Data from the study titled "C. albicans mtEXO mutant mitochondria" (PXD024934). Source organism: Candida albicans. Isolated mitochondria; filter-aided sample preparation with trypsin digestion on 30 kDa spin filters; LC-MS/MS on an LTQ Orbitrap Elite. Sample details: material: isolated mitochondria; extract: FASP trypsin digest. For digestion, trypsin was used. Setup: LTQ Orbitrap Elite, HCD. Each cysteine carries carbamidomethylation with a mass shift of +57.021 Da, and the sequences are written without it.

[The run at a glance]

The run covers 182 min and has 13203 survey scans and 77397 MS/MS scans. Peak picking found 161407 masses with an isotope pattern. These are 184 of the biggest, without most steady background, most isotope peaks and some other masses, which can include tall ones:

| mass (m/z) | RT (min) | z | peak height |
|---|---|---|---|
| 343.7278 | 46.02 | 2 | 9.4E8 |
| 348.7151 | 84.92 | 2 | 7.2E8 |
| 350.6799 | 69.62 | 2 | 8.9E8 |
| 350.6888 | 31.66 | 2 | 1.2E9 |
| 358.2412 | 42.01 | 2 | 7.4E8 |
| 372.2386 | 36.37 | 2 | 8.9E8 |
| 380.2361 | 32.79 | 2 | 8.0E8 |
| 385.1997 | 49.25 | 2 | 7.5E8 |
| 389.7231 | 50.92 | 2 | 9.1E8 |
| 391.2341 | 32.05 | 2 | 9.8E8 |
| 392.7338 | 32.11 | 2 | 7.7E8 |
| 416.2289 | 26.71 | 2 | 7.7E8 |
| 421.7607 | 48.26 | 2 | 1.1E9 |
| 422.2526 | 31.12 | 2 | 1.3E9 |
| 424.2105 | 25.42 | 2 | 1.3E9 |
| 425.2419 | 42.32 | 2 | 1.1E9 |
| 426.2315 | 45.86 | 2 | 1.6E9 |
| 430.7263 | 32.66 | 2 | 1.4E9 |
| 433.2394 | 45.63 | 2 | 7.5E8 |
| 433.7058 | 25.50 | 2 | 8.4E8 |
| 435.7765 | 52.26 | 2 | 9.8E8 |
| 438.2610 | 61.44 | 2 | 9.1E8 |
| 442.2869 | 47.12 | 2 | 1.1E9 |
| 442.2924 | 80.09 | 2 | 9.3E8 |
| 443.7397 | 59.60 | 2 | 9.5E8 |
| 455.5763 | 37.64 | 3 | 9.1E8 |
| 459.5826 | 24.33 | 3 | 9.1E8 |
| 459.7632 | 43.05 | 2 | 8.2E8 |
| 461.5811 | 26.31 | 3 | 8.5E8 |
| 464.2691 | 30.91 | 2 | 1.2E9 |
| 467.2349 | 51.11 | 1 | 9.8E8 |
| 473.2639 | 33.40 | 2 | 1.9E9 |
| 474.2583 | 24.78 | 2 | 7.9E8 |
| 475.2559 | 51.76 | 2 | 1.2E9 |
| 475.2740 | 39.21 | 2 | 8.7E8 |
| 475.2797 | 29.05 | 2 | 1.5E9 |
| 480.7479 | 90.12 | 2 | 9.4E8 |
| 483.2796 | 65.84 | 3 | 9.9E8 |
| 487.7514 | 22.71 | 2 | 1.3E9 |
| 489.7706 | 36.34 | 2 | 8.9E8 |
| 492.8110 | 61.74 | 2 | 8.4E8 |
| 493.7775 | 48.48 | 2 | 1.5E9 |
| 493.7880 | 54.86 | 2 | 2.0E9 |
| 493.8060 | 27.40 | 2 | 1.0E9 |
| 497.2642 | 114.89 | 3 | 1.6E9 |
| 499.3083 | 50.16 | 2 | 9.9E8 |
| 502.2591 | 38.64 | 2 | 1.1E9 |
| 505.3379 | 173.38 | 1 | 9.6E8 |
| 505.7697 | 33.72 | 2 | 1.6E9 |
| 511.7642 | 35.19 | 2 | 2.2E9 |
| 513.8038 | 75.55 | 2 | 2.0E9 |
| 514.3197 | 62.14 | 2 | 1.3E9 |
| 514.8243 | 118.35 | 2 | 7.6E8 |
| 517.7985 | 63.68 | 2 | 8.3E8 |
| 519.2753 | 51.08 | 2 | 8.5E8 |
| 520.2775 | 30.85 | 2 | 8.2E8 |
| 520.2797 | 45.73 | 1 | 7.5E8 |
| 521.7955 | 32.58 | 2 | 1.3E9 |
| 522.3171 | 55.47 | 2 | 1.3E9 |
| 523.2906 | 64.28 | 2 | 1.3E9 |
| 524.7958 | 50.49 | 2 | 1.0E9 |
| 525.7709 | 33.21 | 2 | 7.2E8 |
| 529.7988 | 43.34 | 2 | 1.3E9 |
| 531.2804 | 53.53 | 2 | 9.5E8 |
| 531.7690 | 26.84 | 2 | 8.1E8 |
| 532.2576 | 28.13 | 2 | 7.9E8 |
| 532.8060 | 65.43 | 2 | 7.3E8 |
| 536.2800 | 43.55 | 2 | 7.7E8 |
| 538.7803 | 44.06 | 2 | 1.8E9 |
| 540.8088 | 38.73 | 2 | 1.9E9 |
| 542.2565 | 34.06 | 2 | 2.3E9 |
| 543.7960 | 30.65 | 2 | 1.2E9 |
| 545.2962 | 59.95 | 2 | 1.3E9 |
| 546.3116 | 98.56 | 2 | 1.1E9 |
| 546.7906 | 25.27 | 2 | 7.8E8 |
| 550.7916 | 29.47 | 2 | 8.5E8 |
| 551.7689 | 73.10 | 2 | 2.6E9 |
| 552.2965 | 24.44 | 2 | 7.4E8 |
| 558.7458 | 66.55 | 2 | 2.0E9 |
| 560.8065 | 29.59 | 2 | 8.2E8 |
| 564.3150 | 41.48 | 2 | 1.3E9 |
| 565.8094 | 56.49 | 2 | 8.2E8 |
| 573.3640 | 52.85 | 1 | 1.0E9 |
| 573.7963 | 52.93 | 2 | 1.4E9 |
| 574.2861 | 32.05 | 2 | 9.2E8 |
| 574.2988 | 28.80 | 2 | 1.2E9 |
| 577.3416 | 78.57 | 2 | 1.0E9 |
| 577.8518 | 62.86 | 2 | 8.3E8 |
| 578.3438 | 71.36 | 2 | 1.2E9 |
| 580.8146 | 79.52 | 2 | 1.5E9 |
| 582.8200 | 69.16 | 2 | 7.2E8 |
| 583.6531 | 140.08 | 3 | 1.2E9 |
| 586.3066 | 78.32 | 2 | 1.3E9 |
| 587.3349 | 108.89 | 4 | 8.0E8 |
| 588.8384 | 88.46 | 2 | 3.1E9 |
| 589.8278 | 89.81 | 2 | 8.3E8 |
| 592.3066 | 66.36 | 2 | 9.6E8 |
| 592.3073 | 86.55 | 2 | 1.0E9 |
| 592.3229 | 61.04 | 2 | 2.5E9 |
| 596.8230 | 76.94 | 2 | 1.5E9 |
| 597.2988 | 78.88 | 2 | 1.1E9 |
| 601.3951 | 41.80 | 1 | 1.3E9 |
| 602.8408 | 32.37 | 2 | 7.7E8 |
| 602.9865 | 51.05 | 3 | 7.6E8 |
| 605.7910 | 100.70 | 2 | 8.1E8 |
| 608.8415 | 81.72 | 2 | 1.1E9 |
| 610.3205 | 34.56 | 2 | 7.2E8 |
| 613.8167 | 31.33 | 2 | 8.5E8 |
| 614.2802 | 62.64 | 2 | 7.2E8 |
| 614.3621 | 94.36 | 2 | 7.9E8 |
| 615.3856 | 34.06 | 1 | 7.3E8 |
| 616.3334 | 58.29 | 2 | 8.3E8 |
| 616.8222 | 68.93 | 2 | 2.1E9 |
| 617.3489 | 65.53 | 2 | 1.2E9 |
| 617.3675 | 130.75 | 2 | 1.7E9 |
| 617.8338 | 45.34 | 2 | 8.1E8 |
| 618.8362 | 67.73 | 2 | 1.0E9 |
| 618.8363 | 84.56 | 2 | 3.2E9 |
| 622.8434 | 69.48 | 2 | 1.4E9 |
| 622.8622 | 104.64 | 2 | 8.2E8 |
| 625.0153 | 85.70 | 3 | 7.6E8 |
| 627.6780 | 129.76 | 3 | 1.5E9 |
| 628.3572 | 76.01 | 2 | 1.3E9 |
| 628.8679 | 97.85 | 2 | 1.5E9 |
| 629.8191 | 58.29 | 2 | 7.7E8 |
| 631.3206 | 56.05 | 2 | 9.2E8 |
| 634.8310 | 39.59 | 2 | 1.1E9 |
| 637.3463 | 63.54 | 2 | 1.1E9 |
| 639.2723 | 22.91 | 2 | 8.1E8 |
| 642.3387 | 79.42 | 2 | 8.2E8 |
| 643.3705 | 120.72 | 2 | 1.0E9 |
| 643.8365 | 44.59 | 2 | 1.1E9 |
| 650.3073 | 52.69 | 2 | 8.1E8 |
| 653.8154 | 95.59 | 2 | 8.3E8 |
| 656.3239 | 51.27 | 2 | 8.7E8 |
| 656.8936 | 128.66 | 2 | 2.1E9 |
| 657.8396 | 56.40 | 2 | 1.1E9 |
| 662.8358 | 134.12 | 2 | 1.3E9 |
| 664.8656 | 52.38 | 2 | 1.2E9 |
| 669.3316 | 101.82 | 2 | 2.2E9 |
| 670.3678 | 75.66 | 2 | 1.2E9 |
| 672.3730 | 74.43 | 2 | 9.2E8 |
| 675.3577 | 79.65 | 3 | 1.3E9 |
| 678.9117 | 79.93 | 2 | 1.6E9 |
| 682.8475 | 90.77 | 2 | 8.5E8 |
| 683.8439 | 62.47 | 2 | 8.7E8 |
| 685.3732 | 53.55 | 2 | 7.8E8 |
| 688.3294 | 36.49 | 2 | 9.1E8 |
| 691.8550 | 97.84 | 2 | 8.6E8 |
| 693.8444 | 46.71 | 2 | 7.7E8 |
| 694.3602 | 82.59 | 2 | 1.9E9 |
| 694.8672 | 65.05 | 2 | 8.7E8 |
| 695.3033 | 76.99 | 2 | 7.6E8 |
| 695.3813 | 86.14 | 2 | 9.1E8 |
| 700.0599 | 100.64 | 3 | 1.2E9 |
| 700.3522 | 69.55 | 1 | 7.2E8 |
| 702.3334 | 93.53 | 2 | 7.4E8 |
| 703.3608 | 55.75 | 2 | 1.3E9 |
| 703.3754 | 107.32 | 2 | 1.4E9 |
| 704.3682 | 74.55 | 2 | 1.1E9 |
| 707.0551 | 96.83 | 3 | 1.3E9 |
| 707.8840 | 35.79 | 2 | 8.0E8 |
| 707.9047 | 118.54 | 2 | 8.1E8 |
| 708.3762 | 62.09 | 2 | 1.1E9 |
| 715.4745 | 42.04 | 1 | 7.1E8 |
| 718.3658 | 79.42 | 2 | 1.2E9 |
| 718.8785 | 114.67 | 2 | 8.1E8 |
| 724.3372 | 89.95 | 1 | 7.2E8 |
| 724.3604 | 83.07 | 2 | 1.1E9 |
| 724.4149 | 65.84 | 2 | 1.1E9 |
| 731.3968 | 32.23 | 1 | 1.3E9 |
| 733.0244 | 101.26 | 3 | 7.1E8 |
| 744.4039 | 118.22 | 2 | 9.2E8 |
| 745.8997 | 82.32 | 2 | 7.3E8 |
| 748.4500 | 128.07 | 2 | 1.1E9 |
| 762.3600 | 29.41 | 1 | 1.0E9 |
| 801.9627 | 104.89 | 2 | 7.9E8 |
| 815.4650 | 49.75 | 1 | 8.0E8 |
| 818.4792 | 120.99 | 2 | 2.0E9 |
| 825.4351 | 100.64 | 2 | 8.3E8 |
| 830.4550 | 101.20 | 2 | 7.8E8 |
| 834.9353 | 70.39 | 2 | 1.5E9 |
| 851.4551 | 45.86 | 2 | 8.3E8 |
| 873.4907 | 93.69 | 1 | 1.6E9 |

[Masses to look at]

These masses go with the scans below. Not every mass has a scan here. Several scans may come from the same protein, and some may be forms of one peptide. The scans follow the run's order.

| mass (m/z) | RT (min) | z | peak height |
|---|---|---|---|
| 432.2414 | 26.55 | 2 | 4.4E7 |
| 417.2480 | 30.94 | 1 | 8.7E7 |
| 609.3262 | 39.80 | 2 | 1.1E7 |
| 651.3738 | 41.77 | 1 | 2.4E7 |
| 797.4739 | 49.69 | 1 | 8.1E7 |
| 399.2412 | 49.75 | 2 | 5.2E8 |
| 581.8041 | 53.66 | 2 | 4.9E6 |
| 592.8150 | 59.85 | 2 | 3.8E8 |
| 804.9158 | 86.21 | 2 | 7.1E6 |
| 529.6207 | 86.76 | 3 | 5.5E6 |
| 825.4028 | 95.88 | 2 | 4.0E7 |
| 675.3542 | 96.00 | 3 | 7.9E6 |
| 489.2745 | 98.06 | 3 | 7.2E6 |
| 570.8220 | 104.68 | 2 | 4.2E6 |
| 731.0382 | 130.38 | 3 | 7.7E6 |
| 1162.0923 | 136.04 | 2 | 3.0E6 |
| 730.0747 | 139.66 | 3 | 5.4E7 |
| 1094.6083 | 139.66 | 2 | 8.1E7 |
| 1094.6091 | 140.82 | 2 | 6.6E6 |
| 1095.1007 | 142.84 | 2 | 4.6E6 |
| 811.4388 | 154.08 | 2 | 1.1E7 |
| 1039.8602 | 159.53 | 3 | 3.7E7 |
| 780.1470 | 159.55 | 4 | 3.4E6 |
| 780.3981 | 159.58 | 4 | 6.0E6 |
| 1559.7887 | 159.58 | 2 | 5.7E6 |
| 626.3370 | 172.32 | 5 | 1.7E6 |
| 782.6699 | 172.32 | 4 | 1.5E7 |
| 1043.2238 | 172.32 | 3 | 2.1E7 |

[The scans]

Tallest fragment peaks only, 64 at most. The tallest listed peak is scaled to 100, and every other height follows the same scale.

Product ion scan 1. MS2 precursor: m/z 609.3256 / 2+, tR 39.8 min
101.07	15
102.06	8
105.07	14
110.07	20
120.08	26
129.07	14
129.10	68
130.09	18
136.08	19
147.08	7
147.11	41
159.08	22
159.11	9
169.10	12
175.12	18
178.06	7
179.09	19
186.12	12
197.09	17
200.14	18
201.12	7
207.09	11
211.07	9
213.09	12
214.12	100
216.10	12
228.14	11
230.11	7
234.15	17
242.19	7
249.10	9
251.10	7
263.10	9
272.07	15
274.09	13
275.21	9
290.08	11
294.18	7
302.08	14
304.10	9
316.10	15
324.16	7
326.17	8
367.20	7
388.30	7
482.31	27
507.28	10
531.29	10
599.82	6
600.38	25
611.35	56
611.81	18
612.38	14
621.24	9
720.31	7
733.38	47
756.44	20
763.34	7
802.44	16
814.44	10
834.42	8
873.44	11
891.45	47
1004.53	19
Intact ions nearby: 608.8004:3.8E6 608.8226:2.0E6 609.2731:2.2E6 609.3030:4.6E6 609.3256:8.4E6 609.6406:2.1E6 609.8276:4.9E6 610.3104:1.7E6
Assignment: VNIGTPESSSVK (prob. 99%)
Ion assignments: b2 = 214.12 | y1-H2O = 129.10 | y7 = 733.38 | y9 = 891.45 | y1 = 147.11 | y10 = 1004.53 | y1-NH3 = 130.09 | b2-NH3 = 197.09 | a2 = 186.12 | y9-H2O = 873.44 | y5 = 507.28 | y8 = 834.42 | imm(E) = 102.06 | b4-NH3 = 367.20

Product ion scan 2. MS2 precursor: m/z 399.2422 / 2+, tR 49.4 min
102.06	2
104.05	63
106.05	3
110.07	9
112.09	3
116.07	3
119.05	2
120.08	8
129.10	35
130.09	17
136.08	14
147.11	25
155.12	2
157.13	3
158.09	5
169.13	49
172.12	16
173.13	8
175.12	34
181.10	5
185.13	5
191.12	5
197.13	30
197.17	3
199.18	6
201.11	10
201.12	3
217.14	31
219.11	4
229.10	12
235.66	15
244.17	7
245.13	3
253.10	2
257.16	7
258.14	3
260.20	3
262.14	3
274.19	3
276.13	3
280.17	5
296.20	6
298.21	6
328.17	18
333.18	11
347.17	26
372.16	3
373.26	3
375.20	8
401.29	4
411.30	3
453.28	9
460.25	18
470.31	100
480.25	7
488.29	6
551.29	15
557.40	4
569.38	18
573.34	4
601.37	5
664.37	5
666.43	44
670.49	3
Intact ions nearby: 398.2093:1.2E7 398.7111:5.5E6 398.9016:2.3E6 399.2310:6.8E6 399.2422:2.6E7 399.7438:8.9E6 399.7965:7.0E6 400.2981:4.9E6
Assignment: MPVPVVR (prob. 99%)
Ion assignments: y4 = 470.31 | imm(M) = 104.05 | internal PV-CO = 169.13 | y6 = 666.43 | y1 = 175.12 | internal PV = 197.13 | y5 = 569.38 | b3 = 328.17 | y4^2 = 235.66 | b2 = 229.10 | a2 = 201.11 | y4-NH3 = 453.28 | y2-NH3 = 257.16 | internal VPV = 296.20 | y1-NH3 = 158.09 | y2 = 274.19 | imm(R-NH3) = 112.09 | y3 = 373.26
Further peaks fit a co-eluting peptide: MIAFGEK, charge 2, m/z 398.21; its peaks: y1 = 147.11 | b2 = 245.13 | y3 = 333.18 | y4 = 480.25 | y5 = 551.29 | y6 = 664.37

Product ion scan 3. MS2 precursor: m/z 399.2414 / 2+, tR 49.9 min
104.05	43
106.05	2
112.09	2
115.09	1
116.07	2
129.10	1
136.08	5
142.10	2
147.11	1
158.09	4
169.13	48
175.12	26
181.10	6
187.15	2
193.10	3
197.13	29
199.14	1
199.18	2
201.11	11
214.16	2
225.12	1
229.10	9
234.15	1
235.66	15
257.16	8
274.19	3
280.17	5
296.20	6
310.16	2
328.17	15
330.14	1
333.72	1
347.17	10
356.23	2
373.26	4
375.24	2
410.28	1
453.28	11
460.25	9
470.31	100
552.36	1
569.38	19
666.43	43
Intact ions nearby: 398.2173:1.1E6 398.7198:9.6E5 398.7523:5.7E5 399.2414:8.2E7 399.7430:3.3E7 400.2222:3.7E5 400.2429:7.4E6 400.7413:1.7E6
Same precursor as scan 2. Recurring here: scan 2's b3, y1, y2, y3, y4, y4^2, y5 and y6.
Assignment: MPVPVVR (prob. 99%)
Ion assignments: y4 = 470.31 | internal PV-CO = 169.13 | imm(M) = 104.05 | y6 = 666.43 | internal PV = 197.13 | y1 = 175.12 | y5 = 569.38 | b3 = 328.17 | y4^2 = 235.66 | a2 = 201.11 | y4-NH3 = 453.28 | b2 = 229.10 | y2-NH3 = 257.16 | internal VPV = 296.20 | y3 = 373.26 | y1-NH3 = 158.09 | y2 = 274.19 | b3-H2O = 310.16 | y3-NH3 = 356.23 | imm(R-NH3) = 112.09 | y5-NH3 = 552.36 | internal VV = 199.14 | y6^2 = 333.72

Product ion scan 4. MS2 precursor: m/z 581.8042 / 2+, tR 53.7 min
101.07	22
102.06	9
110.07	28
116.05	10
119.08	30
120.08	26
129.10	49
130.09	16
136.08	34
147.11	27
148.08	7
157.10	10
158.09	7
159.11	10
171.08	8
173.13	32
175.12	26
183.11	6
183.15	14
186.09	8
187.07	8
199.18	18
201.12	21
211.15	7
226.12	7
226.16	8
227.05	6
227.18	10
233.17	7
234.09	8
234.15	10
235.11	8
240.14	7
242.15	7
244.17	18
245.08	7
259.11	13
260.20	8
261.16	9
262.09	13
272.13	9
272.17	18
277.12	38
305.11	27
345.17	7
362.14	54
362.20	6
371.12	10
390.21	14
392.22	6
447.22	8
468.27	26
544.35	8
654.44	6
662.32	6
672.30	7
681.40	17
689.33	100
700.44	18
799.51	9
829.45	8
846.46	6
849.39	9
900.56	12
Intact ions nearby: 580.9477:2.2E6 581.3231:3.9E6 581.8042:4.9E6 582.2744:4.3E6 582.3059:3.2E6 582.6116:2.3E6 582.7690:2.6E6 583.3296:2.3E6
Assignment: ISIDGDAVTGSK (prob. 85%)
Ion assignments: y1-H2O = 129.10 | a2 = 173.13 | y1 = 147.11 | b2 = 201.12 | y1-NH3 = 130.09 | y2 = 234.15 | y4 = 392.22 | b2-H2O = 183.11

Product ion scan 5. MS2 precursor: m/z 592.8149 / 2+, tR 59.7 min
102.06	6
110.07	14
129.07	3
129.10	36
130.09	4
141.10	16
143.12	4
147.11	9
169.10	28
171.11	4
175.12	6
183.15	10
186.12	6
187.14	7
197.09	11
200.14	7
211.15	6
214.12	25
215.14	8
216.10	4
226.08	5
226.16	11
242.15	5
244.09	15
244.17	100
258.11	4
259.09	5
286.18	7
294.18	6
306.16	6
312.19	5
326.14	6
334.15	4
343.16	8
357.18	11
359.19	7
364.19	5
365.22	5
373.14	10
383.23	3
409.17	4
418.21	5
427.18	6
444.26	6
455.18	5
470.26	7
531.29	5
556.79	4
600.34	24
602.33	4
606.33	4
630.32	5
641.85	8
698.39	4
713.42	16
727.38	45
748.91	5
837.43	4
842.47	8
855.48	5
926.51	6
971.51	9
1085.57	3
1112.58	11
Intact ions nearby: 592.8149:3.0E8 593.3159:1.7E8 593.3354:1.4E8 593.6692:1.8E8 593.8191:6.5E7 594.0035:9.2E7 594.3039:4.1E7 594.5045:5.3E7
Assignment: VNEELGALDPK (prob. 99%)
Ion assignments: y2 = 244.17 | y1-H2O = 129.10 | b2 = 214.12 | y6 = 600.34 | y7 = 713.42 | b2-NH3 = 197.09 | internal GALD = 357.18 | y2-H2O = 226.16 | internal NEE = 373.14 | y1 = 147.11 | y9 = 971.51 | y8 = 842.47 | b3 = 343.16 | y3 = 359.19 | imm(E) = 102.06 | b3-NH3 = 326.14 | a2 = 186.12 | internal LGA = 242.15 | b4-NH3 = 455.18 | y1-NH3 = 130.09
Further peaks fit a co-eluting peptide: APLTIAVGEAKPGETAPR, charge 3, m/z 593.34; its peaks: b2 = 169.10 | y1 = 175.12 | b4 = 383.23 | y4 = 444.26 | y6 = 630.32 | y7 = 727.38 | y8 = 855.48 | y9 = 926.51 | y11 = 1112.58

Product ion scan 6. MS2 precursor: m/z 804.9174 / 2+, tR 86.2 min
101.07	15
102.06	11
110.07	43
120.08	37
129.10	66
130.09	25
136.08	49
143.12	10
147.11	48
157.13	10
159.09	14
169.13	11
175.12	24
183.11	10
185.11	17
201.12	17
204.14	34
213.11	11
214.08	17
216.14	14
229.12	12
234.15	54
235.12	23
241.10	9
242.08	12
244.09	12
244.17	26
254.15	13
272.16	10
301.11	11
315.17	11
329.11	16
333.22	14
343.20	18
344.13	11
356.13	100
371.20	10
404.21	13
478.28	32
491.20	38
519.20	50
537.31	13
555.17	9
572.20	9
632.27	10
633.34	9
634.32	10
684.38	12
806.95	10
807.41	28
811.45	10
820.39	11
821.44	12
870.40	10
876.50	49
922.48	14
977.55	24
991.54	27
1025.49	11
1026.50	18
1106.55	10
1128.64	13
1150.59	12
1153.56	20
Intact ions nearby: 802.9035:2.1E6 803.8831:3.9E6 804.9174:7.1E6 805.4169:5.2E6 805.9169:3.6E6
Assignment: LSAAIQQAATEVAEGK and a sodium ion in place of a proton (+21.982 Da), position not fixed by the fragments (prob. 90%)
Ion assignments: y1-H2O = 129.10 | y1 = 147.11 | y2 = 204.14 | a3 = 244.17 | y1-NH3 = 130.09 | y11 = 1153.56 | b4 = 343.20 | b2 = 201.12 | imm(Q) = 101.07 | y4 = 404.21 | b3-H2O = 254.15 | imm(E) = 102.06 | y3-H2O = 315.17 | y10 = 1025.49 | b3 = 272.16 | b11 = 1106.55 | b2-H2O = 183.11

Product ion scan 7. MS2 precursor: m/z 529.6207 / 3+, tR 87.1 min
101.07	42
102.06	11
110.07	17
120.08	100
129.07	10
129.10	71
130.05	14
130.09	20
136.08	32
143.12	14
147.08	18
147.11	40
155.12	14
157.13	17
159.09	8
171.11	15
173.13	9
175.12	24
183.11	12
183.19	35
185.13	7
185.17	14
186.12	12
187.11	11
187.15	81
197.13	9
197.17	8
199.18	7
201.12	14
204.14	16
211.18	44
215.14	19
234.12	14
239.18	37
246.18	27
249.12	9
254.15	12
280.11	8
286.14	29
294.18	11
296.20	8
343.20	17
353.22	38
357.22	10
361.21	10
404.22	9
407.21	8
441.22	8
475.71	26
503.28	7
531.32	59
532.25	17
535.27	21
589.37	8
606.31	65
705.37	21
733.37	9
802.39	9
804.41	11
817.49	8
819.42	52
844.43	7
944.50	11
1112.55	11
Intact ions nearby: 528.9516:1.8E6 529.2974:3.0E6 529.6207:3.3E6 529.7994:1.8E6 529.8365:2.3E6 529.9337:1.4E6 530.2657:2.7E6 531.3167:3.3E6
Compared with scan 6, this peptide measures about 21.98 Da lighter. Shared peaks include that scan's b2, b4, y1, y2 and y4.
Assignment: LSAAIQQAATEVAEGK (prob. 90%)
Ion assignments: y1-H2O = 129.10 | imm(Q) = 101.07 | y1 = 147.11 | y1-NH3 = 130.09 | b4 = 343.20 | y2 = 204.14 | b2 = 201.12 | y2-H2O = 186.12 | b3-H2O = 254.15 | b2-H2O = 183.11 | imm(E) = 102.06 | y8 = 804.41 | y2-NH3 = 187.11 | a2 = 173.13 | y4 = 404.22 | y7 = 733.37 | y5 = 503.28

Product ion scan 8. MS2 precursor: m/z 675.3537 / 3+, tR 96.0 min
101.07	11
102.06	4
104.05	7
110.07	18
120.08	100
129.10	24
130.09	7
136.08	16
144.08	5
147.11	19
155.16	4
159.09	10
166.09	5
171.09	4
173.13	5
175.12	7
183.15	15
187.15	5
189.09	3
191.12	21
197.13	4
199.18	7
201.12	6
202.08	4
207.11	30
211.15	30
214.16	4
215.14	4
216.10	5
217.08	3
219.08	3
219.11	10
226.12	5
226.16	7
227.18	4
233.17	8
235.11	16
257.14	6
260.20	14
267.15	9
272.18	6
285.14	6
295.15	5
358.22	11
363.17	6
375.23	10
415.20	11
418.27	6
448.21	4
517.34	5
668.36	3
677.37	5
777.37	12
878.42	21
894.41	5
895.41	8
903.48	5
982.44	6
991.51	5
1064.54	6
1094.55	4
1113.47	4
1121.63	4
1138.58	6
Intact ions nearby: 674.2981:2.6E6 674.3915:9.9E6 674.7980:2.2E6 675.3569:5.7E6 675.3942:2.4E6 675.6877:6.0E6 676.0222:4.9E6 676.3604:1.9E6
Assignment: FANSEEPKEFTNIVGTIK (prob. 90%)
Ion assignments: imm(F) = 120.08 | y1-H2O = 129.10 | a2 = 191.12 | y1 = 147.11 | y2 = 260.20 | b2 = 219.11 | y1-NH3 = 130.09 | y4-NH3^2 = 201.12 | y4 = 418.27 | internal FTN = 363.17 | y5 = 517.34 | y16^2 = 903.48 | imm(E) = 102.06 | y10 = 1121.63

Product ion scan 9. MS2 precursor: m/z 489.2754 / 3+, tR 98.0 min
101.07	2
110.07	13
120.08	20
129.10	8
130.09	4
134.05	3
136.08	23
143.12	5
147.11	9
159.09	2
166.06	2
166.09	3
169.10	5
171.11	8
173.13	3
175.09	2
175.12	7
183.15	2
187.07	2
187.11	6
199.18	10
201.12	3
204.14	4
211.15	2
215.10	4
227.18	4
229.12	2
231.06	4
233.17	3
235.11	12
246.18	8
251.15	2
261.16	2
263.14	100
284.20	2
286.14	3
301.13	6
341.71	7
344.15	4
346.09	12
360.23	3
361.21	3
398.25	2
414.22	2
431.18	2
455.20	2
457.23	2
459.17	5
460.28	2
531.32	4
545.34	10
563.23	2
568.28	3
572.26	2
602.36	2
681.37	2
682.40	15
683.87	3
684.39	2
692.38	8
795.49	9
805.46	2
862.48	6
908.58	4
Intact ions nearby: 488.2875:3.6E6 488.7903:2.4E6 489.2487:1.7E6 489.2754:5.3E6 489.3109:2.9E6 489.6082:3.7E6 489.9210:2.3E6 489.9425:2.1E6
Assignment: VDDDLLLHGSLIR (prob. 99%)
Ion assignments: y6 = 682.40 | imm(H) = 110.07 | y7 = 795.49 | y6^2 = 341.71 | y1 = 175.12 | a2 = 187.11 | y8 = 908.58 | b2 = 215.10 | y12^2 = 683.87 | y7^2 = 398.25

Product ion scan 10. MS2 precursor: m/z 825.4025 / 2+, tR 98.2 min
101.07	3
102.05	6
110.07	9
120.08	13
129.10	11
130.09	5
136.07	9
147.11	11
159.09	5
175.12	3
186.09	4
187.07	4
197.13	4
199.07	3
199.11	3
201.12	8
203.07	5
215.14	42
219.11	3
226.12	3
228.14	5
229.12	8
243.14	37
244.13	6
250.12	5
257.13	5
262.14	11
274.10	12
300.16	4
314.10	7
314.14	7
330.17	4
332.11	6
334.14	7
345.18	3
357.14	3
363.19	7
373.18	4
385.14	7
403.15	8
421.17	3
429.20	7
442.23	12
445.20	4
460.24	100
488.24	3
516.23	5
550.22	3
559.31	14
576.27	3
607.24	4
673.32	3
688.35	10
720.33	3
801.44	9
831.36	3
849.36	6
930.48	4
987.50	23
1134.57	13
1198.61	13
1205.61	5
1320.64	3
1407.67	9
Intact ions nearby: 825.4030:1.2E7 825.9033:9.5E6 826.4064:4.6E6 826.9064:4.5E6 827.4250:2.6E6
Assignment: IESDAFGEIEVPTDK (prob. 99%)
Ion assignments: y4 = 460.24 | a2 = 215.14 | b2 = 243.14 | y9 = 987.50 | y5 = 559.31 | y10 = 1134.57 | imm(F) = 120.08 | internal SDA = 274.10 | y4-H2O = 442.23 | y2 = 262.14 | y1 = 147.11 | y1-H2O = 129.10 | y6 = 688.35 | y13 = 1407.67 | y7 = 801.44 | internal EV = 229.12 | internal ESDA = 403.15 | internal EV-CO = 201.12 | internal GEIE = 429.20 | internal DAF = 334.14 | internal PTD = 314.14 | internal ESD-H2O = 314.10 | y3 = 363.19 | y2-H2O = 244.13 | imm(E) = 102.05 | internal ESD = 332.11 | b8 = 849.36 | internal SD = 203.07 | y11 = 1205.61 | y1-NH3 = 130.09 | b5 = 516.23 | b4 = 445.20 | y8 = 930.48 | internal DA = 187.07 | b3 = 330.17 | internal GEI = 300.16 | internal VP = 197.13 | internal AF = 219.11 | b7 = 720.33 | y12 = 1320.64 | internal PT = 199.11 | a5 = 488.24 | y3-H2O = 345.18 | b8-H2O = 831.36

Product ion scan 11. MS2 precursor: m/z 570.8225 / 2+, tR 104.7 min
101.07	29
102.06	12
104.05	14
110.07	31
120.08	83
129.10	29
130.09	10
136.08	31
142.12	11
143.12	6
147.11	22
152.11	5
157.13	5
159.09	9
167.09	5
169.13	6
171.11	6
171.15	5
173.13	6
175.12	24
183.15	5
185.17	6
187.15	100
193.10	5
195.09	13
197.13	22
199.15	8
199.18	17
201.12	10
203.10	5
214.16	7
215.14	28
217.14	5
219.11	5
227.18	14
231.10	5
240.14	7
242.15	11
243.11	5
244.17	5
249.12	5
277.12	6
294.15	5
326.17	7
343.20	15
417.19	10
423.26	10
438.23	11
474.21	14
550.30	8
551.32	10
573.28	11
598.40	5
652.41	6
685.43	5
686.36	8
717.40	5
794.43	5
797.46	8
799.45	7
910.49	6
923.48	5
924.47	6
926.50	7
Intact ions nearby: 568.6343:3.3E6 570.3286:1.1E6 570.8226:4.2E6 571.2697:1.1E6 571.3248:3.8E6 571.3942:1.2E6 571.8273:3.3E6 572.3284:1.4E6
Assignment: LTEFVISGFK (prob. 99%)
Ion assignments: a2 = 187.15 | imm(F) = 120.08 | y1-H2O = 129.10 | b2 = 215.14 | y1 = 147.11 | b2-H2O = 197.13 | imm(E) = 102.06 | y4 = 438.23 | y1-NH3 = 130.09 | y5 = 551.32 | y7 = 797.46 | y8 = 926.50 | b3-H2O = 326.17
Further peaks fit a co-eluting peptide: TIQLLVGHNF, charge 2, m/z 571.33; its peaks: b3 = 343.20 | y3 = 417.19 | y4 = 474.21 | y7 = 799.45

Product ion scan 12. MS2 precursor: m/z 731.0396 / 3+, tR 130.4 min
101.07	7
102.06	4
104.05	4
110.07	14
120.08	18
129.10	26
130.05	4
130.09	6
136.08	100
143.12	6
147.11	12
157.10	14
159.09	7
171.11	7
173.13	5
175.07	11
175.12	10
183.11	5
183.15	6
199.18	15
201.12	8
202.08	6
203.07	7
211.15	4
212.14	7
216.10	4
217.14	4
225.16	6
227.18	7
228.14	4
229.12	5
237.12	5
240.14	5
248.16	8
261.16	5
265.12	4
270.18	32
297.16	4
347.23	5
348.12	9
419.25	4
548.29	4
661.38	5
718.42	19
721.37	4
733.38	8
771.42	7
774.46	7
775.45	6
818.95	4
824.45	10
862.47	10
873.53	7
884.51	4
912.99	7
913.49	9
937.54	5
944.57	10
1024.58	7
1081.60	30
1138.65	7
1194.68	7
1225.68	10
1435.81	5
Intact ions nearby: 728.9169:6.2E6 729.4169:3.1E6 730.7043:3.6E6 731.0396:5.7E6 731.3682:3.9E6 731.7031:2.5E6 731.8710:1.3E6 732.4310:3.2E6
Assignment: DSYTSSNPLSGHAVLLEIMR at M+1 (prob. 99%)
Ion assignments: imm(Y) = 136.08 | y13^2 = 718.42 | internal LL-CO = 199.18 | imm(H) = 110.07 | a2 = 175.07 | y16^2 = 862.47 | y8 = 944.57 | y11 = 1225.68 | y1 = 175.12 | y17^2 isotope = 913.49 | b3-H2O = 348.12 | internal LS = 201.12 | y7 = 873.53 | y10 = 1138.65 | y17^2 = 912.99 | internal LL = 227.18 | internal AV = 171.11 | y6 = 774.46 | b2 = 203.07 | internal PL-CO = 183.15 | internal AV-CO = 143.12 | internal SN = 202.08 | internal LS-CO = 173.13 | internal LS-H2O = 183.11 | y13 = 1435.81 | y5 = 661.38 | internal YT-CO = 237.12 | imm(E) = 102.06 | y3 = 419.25 | y4 = 548.29 | internal PL = 211.15 | imm(M) = 104.05 | y15^2 = 818.95 | internal YT = 265.12

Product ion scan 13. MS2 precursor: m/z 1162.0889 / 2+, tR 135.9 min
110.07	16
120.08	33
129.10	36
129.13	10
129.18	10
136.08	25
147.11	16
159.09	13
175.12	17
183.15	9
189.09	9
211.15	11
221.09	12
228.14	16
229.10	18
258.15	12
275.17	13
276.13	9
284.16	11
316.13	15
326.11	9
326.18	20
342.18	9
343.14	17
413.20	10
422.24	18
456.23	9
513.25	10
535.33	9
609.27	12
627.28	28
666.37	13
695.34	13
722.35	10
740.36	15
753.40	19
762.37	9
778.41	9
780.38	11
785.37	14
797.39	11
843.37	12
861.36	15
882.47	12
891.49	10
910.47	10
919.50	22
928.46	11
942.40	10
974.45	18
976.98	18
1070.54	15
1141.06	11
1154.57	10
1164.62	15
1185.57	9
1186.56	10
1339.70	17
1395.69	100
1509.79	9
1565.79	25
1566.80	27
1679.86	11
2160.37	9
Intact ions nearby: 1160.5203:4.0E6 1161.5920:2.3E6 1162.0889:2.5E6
Assignment: TSINNN(+0.98)LGLPIDSTESMIFQK (prob. 30%); alternatively TSINN(+0.98)NLGLPIDSTESMIFQK (prob. 25%); alternatively TSINNNLGLPIDSTESMIFQK at M+1 (prob. 25%); alternatively TSIN(+0.98)NNLGLPIDSTESMIFQK (prob. 10%)
Either deamidation, or the instrument picked a heavier isotope.
Ion assignments, assuming the first: y12 = 1395.69 | y1-H2O = 129.10 | imm(F) = 120.08 | b6-H2O = 627.28 | y14 isotope = 1566.80 | y14 = 1565.79 | internal PID = 326.18 | y6 = 753.40 | y3 = 422.24 | y1 = 147.11 | b7-H2O = 740.36 | y9 = 1070.54 | y5 = 666.37 | y2 = 275.17 | y2-NH3 = 258.15 | b8-H2O = 797.39 | b3-H2O = 284.16 | b9-H2O = 910.47 | y10 isotope = 1186.56 | internal INN = 342.18 | y10 = 1185.57 | b2 = 189.09 | y4 = 535.33

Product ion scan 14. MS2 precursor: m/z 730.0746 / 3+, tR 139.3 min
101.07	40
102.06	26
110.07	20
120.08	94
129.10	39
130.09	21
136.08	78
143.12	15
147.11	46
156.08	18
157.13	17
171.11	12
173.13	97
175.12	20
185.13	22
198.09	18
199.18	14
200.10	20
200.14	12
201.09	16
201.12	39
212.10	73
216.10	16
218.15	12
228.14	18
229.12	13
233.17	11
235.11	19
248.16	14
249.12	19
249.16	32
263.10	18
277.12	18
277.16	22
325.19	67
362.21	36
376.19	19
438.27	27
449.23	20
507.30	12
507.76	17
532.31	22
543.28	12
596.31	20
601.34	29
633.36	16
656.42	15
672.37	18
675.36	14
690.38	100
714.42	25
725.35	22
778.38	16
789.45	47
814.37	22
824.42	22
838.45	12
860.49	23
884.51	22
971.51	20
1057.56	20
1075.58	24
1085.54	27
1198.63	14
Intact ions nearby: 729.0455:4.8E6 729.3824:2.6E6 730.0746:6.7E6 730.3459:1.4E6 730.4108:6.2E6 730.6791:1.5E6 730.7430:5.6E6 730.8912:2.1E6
Assignment: SLPNLLYLAQGGTAVGTGLNTK (prob. 90%)
Ion assignments: y7 = 690.38 | a2 = 173.13 | imm(Y) = 136.08 | internal LPN = 325.19 | y8 = 789.45 | y1 = 147.11 | imm(Q) = 101.07 | b2 = 201.12 | y1-H2O = 129.10 | y3 = 362.21 | internal PNLLY = 601.34 | internal LPNL = 438.27 | internal PNLLYL = 714.42 | y12 = 1075.58 | y9 = 860.49 | y5 = 532.31 | y1-NH3 = 130.09 | internal AVG = 228.14 | internal GGT-H2O = 198.09 | y7-H2O = 672.37 | y6 = 633.36 | internal GGT = 216.10 | y2 = 248.16 | b5-H2O = 507.30

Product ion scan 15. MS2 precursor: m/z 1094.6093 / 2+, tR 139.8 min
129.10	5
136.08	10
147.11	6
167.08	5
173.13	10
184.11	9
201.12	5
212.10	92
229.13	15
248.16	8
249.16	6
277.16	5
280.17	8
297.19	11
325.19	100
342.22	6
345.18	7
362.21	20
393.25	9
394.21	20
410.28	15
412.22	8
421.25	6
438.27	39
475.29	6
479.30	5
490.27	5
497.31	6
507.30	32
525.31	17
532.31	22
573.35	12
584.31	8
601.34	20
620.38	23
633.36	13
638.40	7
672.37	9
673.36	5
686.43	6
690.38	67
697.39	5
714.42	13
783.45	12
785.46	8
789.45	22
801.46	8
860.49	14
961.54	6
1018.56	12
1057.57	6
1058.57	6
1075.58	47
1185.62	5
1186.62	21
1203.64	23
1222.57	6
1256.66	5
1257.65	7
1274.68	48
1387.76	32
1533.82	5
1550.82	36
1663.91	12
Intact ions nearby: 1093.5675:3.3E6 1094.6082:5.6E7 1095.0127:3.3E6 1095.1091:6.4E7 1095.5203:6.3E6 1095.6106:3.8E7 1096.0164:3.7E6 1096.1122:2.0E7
The same neutral mass as scan 14, at another charge and at about the same time. The peaks in common include that scan's y2, y3, y5, y6, y7, y8, y9 and y12.
Assignment: SLPNLLYLAQGGTAVGTGLNTK (prob. 99%)
Ion assignments: internal LPN = 325.19 | internal PN = 212.10 | y7 = 690.38 | y14 = 1274.68 | y12 = 1075.58 | internal LPNL = 438.27 | y16 = 1550.82 | y15 = 1387.76 | b5-H2O = 507.30 | b6-H2O = 620.38 | y13 = 1203.64 | y5 = 532.31 | y8 = 789.45 | y13-NH3 = 1186.62 | b4-H2O = 394.21 | y3 = 362.21 | internal PNLLY = 601.34 | b5 = 525.31 | y9 = 860.49 | y6 = 633.36 | internal PNLLYL = 714.42 | b7-H2O = 783.45 | y11 = 1018.56 | y17 = 1663.91 | imm(Y) = 136.08 | a2 = 173.13 | internal PN-CO = 184.11 | y7-H2O = 672.37 | b7 = 801.46 | b3-H2O = 280.17 | b4 = 412.22 | y2 = 248.16 | b6 = 638.40 | y3-NH3 = 345.18 | y14-NH3 = 1257.65 | a5 = 497.31 | y10 = 961.54 | y12-H2O isotope = 1058.57 | y4 = 475.29 | internal LY-CO = 249.16 | y1 = 147.11 | y12-H2O = 1057.57 | internal LY = 277.16 | b2 = 201.12 | y7-NH3 = 673.36 | y14-H2O = 1256.66 | y13-H2O = 1185.62 | y1-H2O = 129.10

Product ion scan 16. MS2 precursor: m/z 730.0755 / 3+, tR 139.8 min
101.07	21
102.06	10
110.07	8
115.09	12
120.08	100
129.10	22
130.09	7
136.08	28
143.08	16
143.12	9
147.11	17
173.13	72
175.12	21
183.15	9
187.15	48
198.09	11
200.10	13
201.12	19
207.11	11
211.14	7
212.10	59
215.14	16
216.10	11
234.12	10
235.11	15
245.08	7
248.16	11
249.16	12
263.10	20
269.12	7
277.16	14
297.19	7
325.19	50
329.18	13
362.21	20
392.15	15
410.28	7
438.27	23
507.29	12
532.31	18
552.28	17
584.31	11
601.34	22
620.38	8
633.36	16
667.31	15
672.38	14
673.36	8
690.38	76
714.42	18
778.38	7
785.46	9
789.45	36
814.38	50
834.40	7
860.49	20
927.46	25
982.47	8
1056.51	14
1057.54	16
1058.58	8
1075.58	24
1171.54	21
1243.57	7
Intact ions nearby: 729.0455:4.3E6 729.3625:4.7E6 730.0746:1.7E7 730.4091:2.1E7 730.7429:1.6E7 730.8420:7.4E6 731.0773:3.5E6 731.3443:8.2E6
Same neutral mass as scan 15, in a different charge state and at about the same time. Recurring here: scan 15's y2, y3, y5, y6, y7, y8, y9 and y12.
Assignment: SLPNLLYLAQGGTAVGTGLNTK (prob. 90%)
Ion assignments: y7 = 690.38 | a2 = 173.13 | internal LPN = 325.19 | y8 = 789.45 | imm(Y) = 136.08 | y12 = 1075.58 | internal LPNL = 438.27 | internal PNLLY = 601.34 | y1-H2O = 129.10 | imm(Q) = 101.07 | y9 = 860.49 | y3 = 362.21 | b2 = 201.12 | y5 = 532.31 | internal PNLLYL = 714.42 | y1 = 147.11 | y6 = 633.36 | y7-H2O = 672.38 | internal LNT = 329.18 | b5-H2O = 507.29 | y2 = 248.16 | internal GGT = 216.10 | internal GGT-H2O = 198.09 | y7-NH3 = 673.36 | b6-H2O = 620.38 | y1-NH3 = 130.09

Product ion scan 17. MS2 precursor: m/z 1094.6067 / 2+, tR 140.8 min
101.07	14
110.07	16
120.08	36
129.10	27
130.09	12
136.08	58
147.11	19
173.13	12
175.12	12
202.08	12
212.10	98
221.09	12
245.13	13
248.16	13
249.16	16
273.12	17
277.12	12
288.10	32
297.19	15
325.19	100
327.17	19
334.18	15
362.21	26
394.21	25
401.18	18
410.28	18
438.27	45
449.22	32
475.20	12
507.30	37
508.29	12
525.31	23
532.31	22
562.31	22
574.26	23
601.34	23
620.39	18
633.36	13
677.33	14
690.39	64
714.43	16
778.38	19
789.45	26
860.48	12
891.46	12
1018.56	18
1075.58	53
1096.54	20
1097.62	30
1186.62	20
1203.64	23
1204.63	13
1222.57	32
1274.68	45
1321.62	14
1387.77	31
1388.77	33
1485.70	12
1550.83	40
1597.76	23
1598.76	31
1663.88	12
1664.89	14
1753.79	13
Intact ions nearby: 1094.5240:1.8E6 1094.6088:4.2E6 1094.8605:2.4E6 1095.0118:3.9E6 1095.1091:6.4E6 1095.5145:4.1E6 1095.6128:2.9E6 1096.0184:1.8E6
The same neutral mass as scan 14, in a different charge state, but 2 min later. Recurring here: scan 14's y2, y3, y5, y6, y7, y8, y9 and y12.
Assignment: SLPNLLYLAQGGTAVGTGLNTK (prob. 99%)
Ion assignments: internal LPN = 325.19 | y7 = 690.39 | imm(Y) = 136.08 | y12 = 1075.58 | y14 = 1274.68 | internal LPNL = 438.27 | y16 = 1550.83 | b5-H2O = 507.30 | y15 isotope = 1388.77 | y15 = 1387.77 | y1-H2O = 129.10 | y8 = 789.45 | y3 = 362.21 | b4-H2O = 394.21 | b5 = 525.31 | y13 = 1203.64 | internal PNLLY = 601.34 | y5 = 532.31 | y13-NH3 = 1186.62 | y1 = 147.11 | b6-H2O = 620.39 | y11 = 1018.56 | imm(Q) = 101.07 | y2 = 248.16 | y6 = 633.36 | y1-NH3 = 130.09 | y9 = 860.48 | a2 = 173.13
Further peaks fit a co-eluting peptide: GSGAYGVFEVTDDITDICAAK, charge 2, m/z 1095.01; its peaks: b3 = 202.08 | b4 = 273.12 | y4 = 449.22 | y5 = 562.31 | y6 = 677.33 | y7 = 778.38 | y8 = 891.46 | y11 = 1222.57

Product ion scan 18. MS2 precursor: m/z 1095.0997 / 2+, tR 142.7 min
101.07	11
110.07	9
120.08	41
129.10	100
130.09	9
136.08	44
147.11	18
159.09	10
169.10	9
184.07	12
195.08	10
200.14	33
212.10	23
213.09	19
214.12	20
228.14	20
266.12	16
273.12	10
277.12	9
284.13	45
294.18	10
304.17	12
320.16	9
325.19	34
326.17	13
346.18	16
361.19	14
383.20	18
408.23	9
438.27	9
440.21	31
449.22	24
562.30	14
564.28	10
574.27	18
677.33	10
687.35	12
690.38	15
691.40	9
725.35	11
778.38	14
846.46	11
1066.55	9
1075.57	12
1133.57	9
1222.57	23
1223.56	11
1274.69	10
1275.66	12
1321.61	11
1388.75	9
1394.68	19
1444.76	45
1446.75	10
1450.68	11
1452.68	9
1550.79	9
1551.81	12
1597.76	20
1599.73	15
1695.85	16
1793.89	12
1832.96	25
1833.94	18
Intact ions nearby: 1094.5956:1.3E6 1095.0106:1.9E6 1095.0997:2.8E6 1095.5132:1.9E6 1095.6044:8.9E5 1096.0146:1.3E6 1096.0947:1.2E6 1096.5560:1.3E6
Compared with scan 15, this peptide measures about 0.98 Da heavier. Shared peaks include scan 15's y1 and y7. Moved by the same mass: that scan's y14 to 1275.66, y15 to 1388.75, y16 to 1551.81.
Assignment: SLPNLLYLAQ(+0.98)GGTAVGTGLNTK (prob. 80%)
Ion assignments: y1-H2O = 129.10 | imm(Y) = 136.08 | y1 = 147.11 | y7 = 690.38 | y14 = 1275.66 | y16 = 1551.81 | y15 = 1388.75 | y1-NH3 = 130.09

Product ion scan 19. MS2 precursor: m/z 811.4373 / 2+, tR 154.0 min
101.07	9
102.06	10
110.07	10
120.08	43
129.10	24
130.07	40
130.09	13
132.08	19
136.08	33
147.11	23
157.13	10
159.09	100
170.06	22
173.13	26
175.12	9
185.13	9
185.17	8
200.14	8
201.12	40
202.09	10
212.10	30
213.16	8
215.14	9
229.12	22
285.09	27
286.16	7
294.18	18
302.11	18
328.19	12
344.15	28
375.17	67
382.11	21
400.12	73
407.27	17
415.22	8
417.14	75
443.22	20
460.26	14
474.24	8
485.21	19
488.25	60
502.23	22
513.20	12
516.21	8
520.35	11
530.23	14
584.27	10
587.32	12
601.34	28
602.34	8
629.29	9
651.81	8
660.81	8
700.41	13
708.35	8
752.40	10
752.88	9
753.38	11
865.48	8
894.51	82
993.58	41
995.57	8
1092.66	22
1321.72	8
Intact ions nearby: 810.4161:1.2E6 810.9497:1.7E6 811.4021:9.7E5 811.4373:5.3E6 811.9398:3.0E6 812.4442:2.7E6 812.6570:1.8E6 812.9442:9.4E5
Assignment: WDDLVVPNYLIFK (prob. 99%)
Ion assignments: imm(W) = 159.09 | y7 = 894.51 | b3 = 417.14 | internal PNY = 375.17 | internal PNYL = 488.25 | imm(F) = 120.08 | y8 = 993.58 | imm(Y) = 136.08 | internal DDL = 344.15 | internal PNYLI = 601.34 | y1-H2O = 129.10 | y1 = 147.11 | a4 = 502.23 | y9 = 1092.66 | internal DDLV = 443.22 | y2 = 294.18 | b2 = 302.11 | y3 = 407.27 | b4 = 530.23 | y1-NH3 = 130.09 | internal DLV = 328.19 | y4 = 520.35 | b5 = 629.29 | internal VPNY = 474.24

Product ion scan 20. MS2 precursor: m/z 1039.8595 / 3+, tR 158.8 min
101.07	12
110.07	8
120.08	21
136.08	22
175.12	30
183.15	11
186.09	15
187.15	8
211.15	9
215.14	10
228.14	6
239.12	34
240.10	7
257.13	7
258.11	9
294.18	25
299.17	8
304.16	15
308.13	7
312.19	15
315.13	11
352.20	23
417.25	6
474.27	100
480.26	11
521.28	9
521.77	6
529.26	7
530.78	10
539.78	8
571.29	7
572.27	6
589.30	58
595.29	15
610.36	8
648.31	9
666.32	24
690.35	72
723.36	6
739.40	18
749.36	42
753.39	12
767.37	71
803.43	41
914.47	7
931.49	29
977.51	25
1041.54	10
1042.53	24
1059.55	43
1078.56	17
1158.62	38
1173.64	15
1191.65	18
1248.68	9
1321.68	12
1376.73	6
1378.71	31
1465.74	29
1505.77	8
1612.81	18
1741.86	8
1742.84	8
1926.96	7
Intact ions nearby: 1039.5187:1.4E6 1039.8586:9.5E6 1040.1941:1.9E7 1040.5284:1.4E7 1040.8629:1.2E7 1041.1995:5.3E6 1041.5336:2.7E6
Assignment: THLQDATPLTLGQEFSGYVQQLTN(+0.98)GIER (prob. 99%)
Ion assignments: y4 = 474.27 | y6 = 690.35 | b7 = 767.37 | y5 = 589.30 | y9 = 1059.55 | b7-H2O = 749.36 | y7 = 803.43 | y10 = 1158.62 | b2 = 239.12 | y12 = 1378.71 | y1 = 175.12 | y13 = 1465.74 | y8 = 931.49 | internal TPL-H2O = 294.18 | b9 = 977.51 | y9-NH3 = 1042.53 | b6 = 666.32 | b3 = 352.20 | imm(Y) = 136.08 | imm(F) = 120.08 | b11 = 1191.65 | y14 = 1612.81 | b10 = 1078.56 | b11-H2O = 1173.64 | y2 = 304.16 | internal GQ = 186.09 | internal TPL = 312.19 | b5 = 595.29 | imm(Q) = 101.07 | y11 = 1321.68 | b14^2 = 753.39 | internal QDA = 315.13 | b4 = 480.26 | internal PL-CO = 183.15 | b10-H2O^2 = 530.78 | internal LT = 215.14 | y9-H2O = 1041.54 | internal QE = 258.11 | y9-H2O^2 = 521.28 | b6-H2O = 648.31 | internal PL = 211.15 | b12 = 1248.68 | internal LT-CO = 187.15 | b14 = 1505.77 | imm(H) = 110.07 | b10^2 = 539.78 | internal LGQ = 299.17 | y15 = 1741.86 | internal PLTLGQ = 610.36 | internal QQ = 257.13 | y8-NH3 = 914.47 | internal QE-H2O = 240.10 | internal SGY = 308.13 | y5-H2O = 571.29 | y3 = 417.25 | internal VQ = 228.14 | y5-NH3 = 572.27 | b13 = 1376.73

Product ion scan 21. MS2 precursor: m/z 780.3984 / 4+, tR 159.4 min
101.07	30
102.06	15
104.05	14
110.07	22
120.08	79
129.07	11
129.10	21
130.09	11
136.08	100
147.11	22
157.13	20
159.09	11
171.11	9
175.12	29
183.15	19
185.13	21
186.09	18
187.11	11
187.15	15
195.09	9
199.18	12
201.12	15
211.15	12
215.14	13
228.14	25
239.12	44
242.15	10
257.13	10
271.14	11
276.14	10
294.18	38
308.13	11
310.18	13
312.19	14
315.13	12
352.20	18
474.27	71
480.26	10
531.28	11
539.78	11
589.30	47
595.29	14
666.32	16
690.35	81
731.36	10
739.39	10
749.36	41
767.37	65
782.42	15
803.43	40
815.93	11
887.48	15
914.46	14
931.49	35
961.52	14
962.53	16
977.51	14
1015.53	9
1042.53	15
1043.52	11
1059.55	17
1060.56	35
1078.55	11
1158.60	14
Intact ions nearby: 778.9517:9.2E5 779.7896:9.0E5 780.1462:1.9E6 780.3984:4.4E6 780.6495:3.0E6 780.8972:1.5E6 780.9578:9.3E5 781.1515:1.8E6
Assignment: THLQDATPLTLGQEFSGYVQQLTN(+0.98)GIER at M+1 (prob. 90%)
Ion assignments: imm(Y) = 136.08 | y6 = 690.35 | imm(F) = 120.08 | y4 = 474.27 | b7 = 767.37 | y5 = 589.30 | b2 = 239.12 | b7-H2O = 749.36 | y7 = 803.43 | internal TPL-H2O = 294.18 | y9 isotope = 1060.56 | y8 = 931.49 | imm(Q) = 101.07 | y1 = 175.12 | internal VQ = 228.14 | imm(H) = 110.07 | internal PL-CO = 183.15 | b3 = 352.20 | internal GQ = 186.09 | y9 = 1059.55 | b6 = 666.32 | internal LT-CO = 187.15 | y9-NH3 = 1042.53 | imm(E) = 102.06 | internal TPL = 312.19 | b5 = 595.29 | b9 = 977.51 | y8-NH3 = 914.46 | internal LT = 215.14 | internal PL = 211.15 | internal QDA = 315.13 | b10^2 = 539.78 | b10-NH3^2 = 531.28 | internal SGY = 308.13 | b10 = 1078.55 | b4 = 480.26 | internal QQ = 257.13 | internal LQ = 242.15 | internal LG = 171.11

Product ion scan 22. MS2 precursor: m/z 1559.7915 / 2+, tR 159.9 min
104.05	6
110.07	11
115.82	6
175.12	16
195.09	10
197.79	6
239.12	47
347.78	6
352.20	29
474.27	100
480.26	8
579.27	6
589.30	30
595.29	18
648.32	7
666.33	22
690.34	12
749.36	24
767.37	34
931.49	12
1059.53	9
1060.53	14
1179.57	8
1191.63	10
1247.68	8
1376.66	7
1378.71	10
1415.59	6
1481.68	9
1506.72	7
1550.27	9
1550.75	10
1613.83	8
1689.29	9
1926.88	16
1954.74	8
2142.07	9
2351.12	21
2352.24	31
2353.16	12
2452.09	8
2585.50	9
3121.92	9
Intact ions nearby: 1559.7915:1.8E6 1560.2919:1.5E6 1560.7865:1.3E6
Assignment: THLQDATPLTLGQEFSGYVQQLTN(+0.98)GIER at M+1 (prob. 90%)
Ion assignments: y4 = 474.27 | b2 = 239.12 | b7 = 767.37 | y5 = 589.30 | b3 = 352.20 | b7-H2O = 749.36 | b6 = 666.33 | b5 = 595.29 | y1 = 175.12 | b10-H2O = 1060.53 | y8 = 931.49 | y6 = 690.34 | imm(H) = 110.07 | y12 = 1378.71 | parent-NH3^2 = 1550.75 | b11 = 1191.63 | parent-H2O^2 = 1550.27 | b4 = 480.26 | b6-H2O = 648.32

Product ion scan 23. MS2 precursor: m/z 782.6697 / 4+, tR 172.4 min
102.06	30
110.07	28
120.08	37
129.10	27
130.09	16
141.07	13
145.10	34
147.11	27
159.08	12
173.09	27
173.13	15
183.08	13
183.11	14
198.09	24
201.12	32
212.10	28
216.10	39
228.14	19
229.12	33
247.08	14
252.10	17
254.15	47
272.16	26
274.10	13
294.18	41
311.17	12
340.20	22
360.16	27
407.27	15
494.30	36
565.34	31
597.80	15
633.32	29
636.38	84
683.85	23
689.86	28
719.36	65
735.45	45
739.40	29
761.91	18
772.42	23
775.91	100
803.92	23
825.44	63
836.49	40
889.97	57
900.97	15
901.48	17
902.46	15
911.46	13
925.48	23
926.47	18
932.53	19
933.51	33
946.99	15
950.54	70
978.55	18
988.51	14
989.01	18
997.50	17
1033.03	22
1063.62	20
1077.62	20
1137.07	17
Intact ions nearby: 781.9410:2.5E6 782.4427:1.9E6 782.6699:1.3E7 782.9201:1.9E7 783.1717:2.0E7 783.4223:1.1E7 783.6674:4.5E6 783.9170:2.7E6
Assignment: TAPNKFEALAAHDAIVEASGALNTVAASLFK (prob. 98%)
Ion assignments: b15^2 = 775.91 | y6 = 636.38 | y9 = 950.54 | b14^2 = 719.36 | b16^2 = 825.44 | b17^2 = 889.97 | internal TVA-H2O = 254.15 | y7 = 735.45 | y2 = 294.18 | y8 = 836.49 | internal NT = 216.10 | imm(F) = 120.08 | y4 = 494.30 | a2 = 145.10 | internal VE = 229.12 | y9-NH3 = 933.51 | internal TV = 201.12 | y5 = 565.34 | imm(E) = 102.06 | internal PN = 212.10 | imm(H) = 110.07 | y1 = 147.11 | b2 = 173.09 | y1-H2O = 129.10 | internal TVA = 272.16 | internal NT-H2O = 198.09 | b13^2 = 683.85 | b18^2 = 925.48 | b21^2 = 1033.03 | internal PNK = 340.20 | y10 = 1063.62 | y9-H2O = 932.53 | internal LN = 228.14 | b20-H2O^2 isotope = 989.01 | b20^2 = 997.50 | y1-NH3 = 130.09 | internal TV-CO = 173.13 | y3 = 407.27 | b20-H2O^2 = 988.51 | internal TV-H2O = 183.11 | internal AS-H2O = 141.07 | internal AS = 159.08

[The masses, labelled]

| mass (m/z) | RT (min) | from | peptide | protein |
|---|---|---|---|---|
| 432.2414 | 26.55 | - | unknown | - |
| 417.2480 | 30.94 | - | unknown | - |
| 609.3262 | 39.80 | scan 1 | VNIGTPESSSVK | Uncharacterized protein (A0A1D8PDD4) |
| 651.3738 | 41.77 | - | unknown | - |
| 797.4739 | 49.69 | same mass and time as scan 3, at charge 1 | MPVPVVR | fumarate hydratase (A0A8H6C4P0) |
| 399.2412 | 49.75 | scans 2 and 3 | MPVPVVR | fumarate hydratase (A0A8H6C4P0) |
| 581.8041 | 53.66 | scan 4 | ISIDGDAVTGSK | Uncharacterized protein (A0A1D8PDD4) |
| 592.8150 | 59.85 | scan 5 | VNEELGALDPK | fumarate hydratase (A0A8H6C4P0) |
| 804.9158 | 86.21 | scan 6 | LSAAIQQAATEVAEGK with a sodium ion in place of a proton (+21.982 Da); the site is not settled | fumarate hydratase (A0A8H6C4P0) |
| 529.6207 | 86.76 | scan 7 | LSAAIQQAATEVAEGK | fumarate hydratase (A0A8H6C4P0) |
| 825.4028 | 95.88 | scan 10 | IESDAFGEIEVPTDK | fumarate hydratase (A0A8H6C4P0) |
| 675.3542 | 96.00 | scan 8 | FANSEEPKEFTNIVGTIK | Uncharacterized protein (A0A1D8PDD4) |
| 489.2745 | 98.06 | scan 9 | VDDDLLLHGSLIR | Uncharacterized protein (A0A1D8PDD4) |
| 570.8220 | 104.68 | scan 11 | LTEFVISGFK | Uncharacterized protein (A0A1D8PDD4) |
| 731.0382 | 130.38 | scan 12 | DSYTSSNPLSGHAVLLEIMR at M+1 | Uncharacterized protein (A0A1D8PDD4) |
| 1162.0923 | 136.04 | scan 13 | TSINNN(+0.98)LGLPIDSTESMIFQK (uncertain) | Uncharacterized protein (A0A1D8PDD4) |
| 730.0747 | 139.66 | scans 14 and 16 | SLPNLLYLAQGGTAVGTGLNTK | fumarate hydratase (A0A8H6C4P0) |
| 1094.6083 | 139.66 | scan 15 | SLPNLLYLAQGGTAVGTGLNTK | fumarate hydratase (A0A8H6C4P0) |
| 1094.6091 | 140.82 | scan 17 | SLPNLLYLAQGGTAVGTGLNTK | fumarate hydratase (A0A8H6C4P0) |
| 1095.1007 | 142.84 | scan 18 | SLPNLLYLAQ(+0.98)GGTAVGTGLNTK (uncertain) | fumarate hydratase (A0A8H6C4P0), if the peptide is right |
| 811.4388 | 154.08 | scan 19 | WDDLVVPNYLIFK | Uncharacterized protein (A0A1D8PDD4) |
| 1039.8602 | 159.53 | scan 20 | THLQDATPLTLGQEFSGYVQQLTN(+0.98)GIER | fumarate hydratase (A0A8H6C4P0) |
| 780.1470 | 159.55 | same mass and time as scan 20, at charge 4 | THLQDATPLTLGQEFSGYVQQLTN(+0.98)GIER | fumarate hydratase (A0A8H6C4P0) |
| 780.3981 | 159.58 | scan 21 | THLQDATPLTLGQEFSGYVQQLTN(+0.98)GIER at M+1 | fumarate hydratase (A0A8H6C4P0) |
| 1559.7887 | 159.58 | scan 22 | THLQDATPLTLGQEFSGYVQQLTN(+0.98)GIER at M+1 | fumarate hydratase (A0A8H6C4P0) |
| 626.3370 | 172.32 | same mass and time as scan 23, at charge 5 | TAPNKFEALAAHDAIVEASGALNTVAASLFK | fumarate hydratase (A0A8H6C4P0) |
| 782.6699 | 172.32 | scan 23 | TAPNKFEALAAHDAIVEASGALNTVAASLFK | fumarate hydratase (A0A8H6C4P0) |
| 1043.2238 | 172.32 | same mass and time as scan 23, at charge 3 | TAPNKFEALAAHDAIVEASGALNTVAASLFK | fumarate hydratase (A0A8H6C4P0) |

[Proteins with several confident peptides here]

- Scans 1, 4, 8, 9, 11, 12, 13 and 19: 8 peptides of Uncharacterized protein (CAALFM_C104700CA, A0A1D8PDD4). These scans cover residues 209-218, 232-243, 416-433, 448-467, 518-529, 615-635, 674-686 and 730-742 of its 911 residues.
- Scans 2, 3, 5, 6, 7, 10, 14, 15, 16, 17, 20, 21, 22 and 23: 7 peptides of fumarate hydratase (FOB64_001628, A0A8H6C4P0). These scans cover residues 29-43, 65-71, 83-109, 212-239, 243-264 and 285-315 of its 489 residues. Scan 18 may belong here too.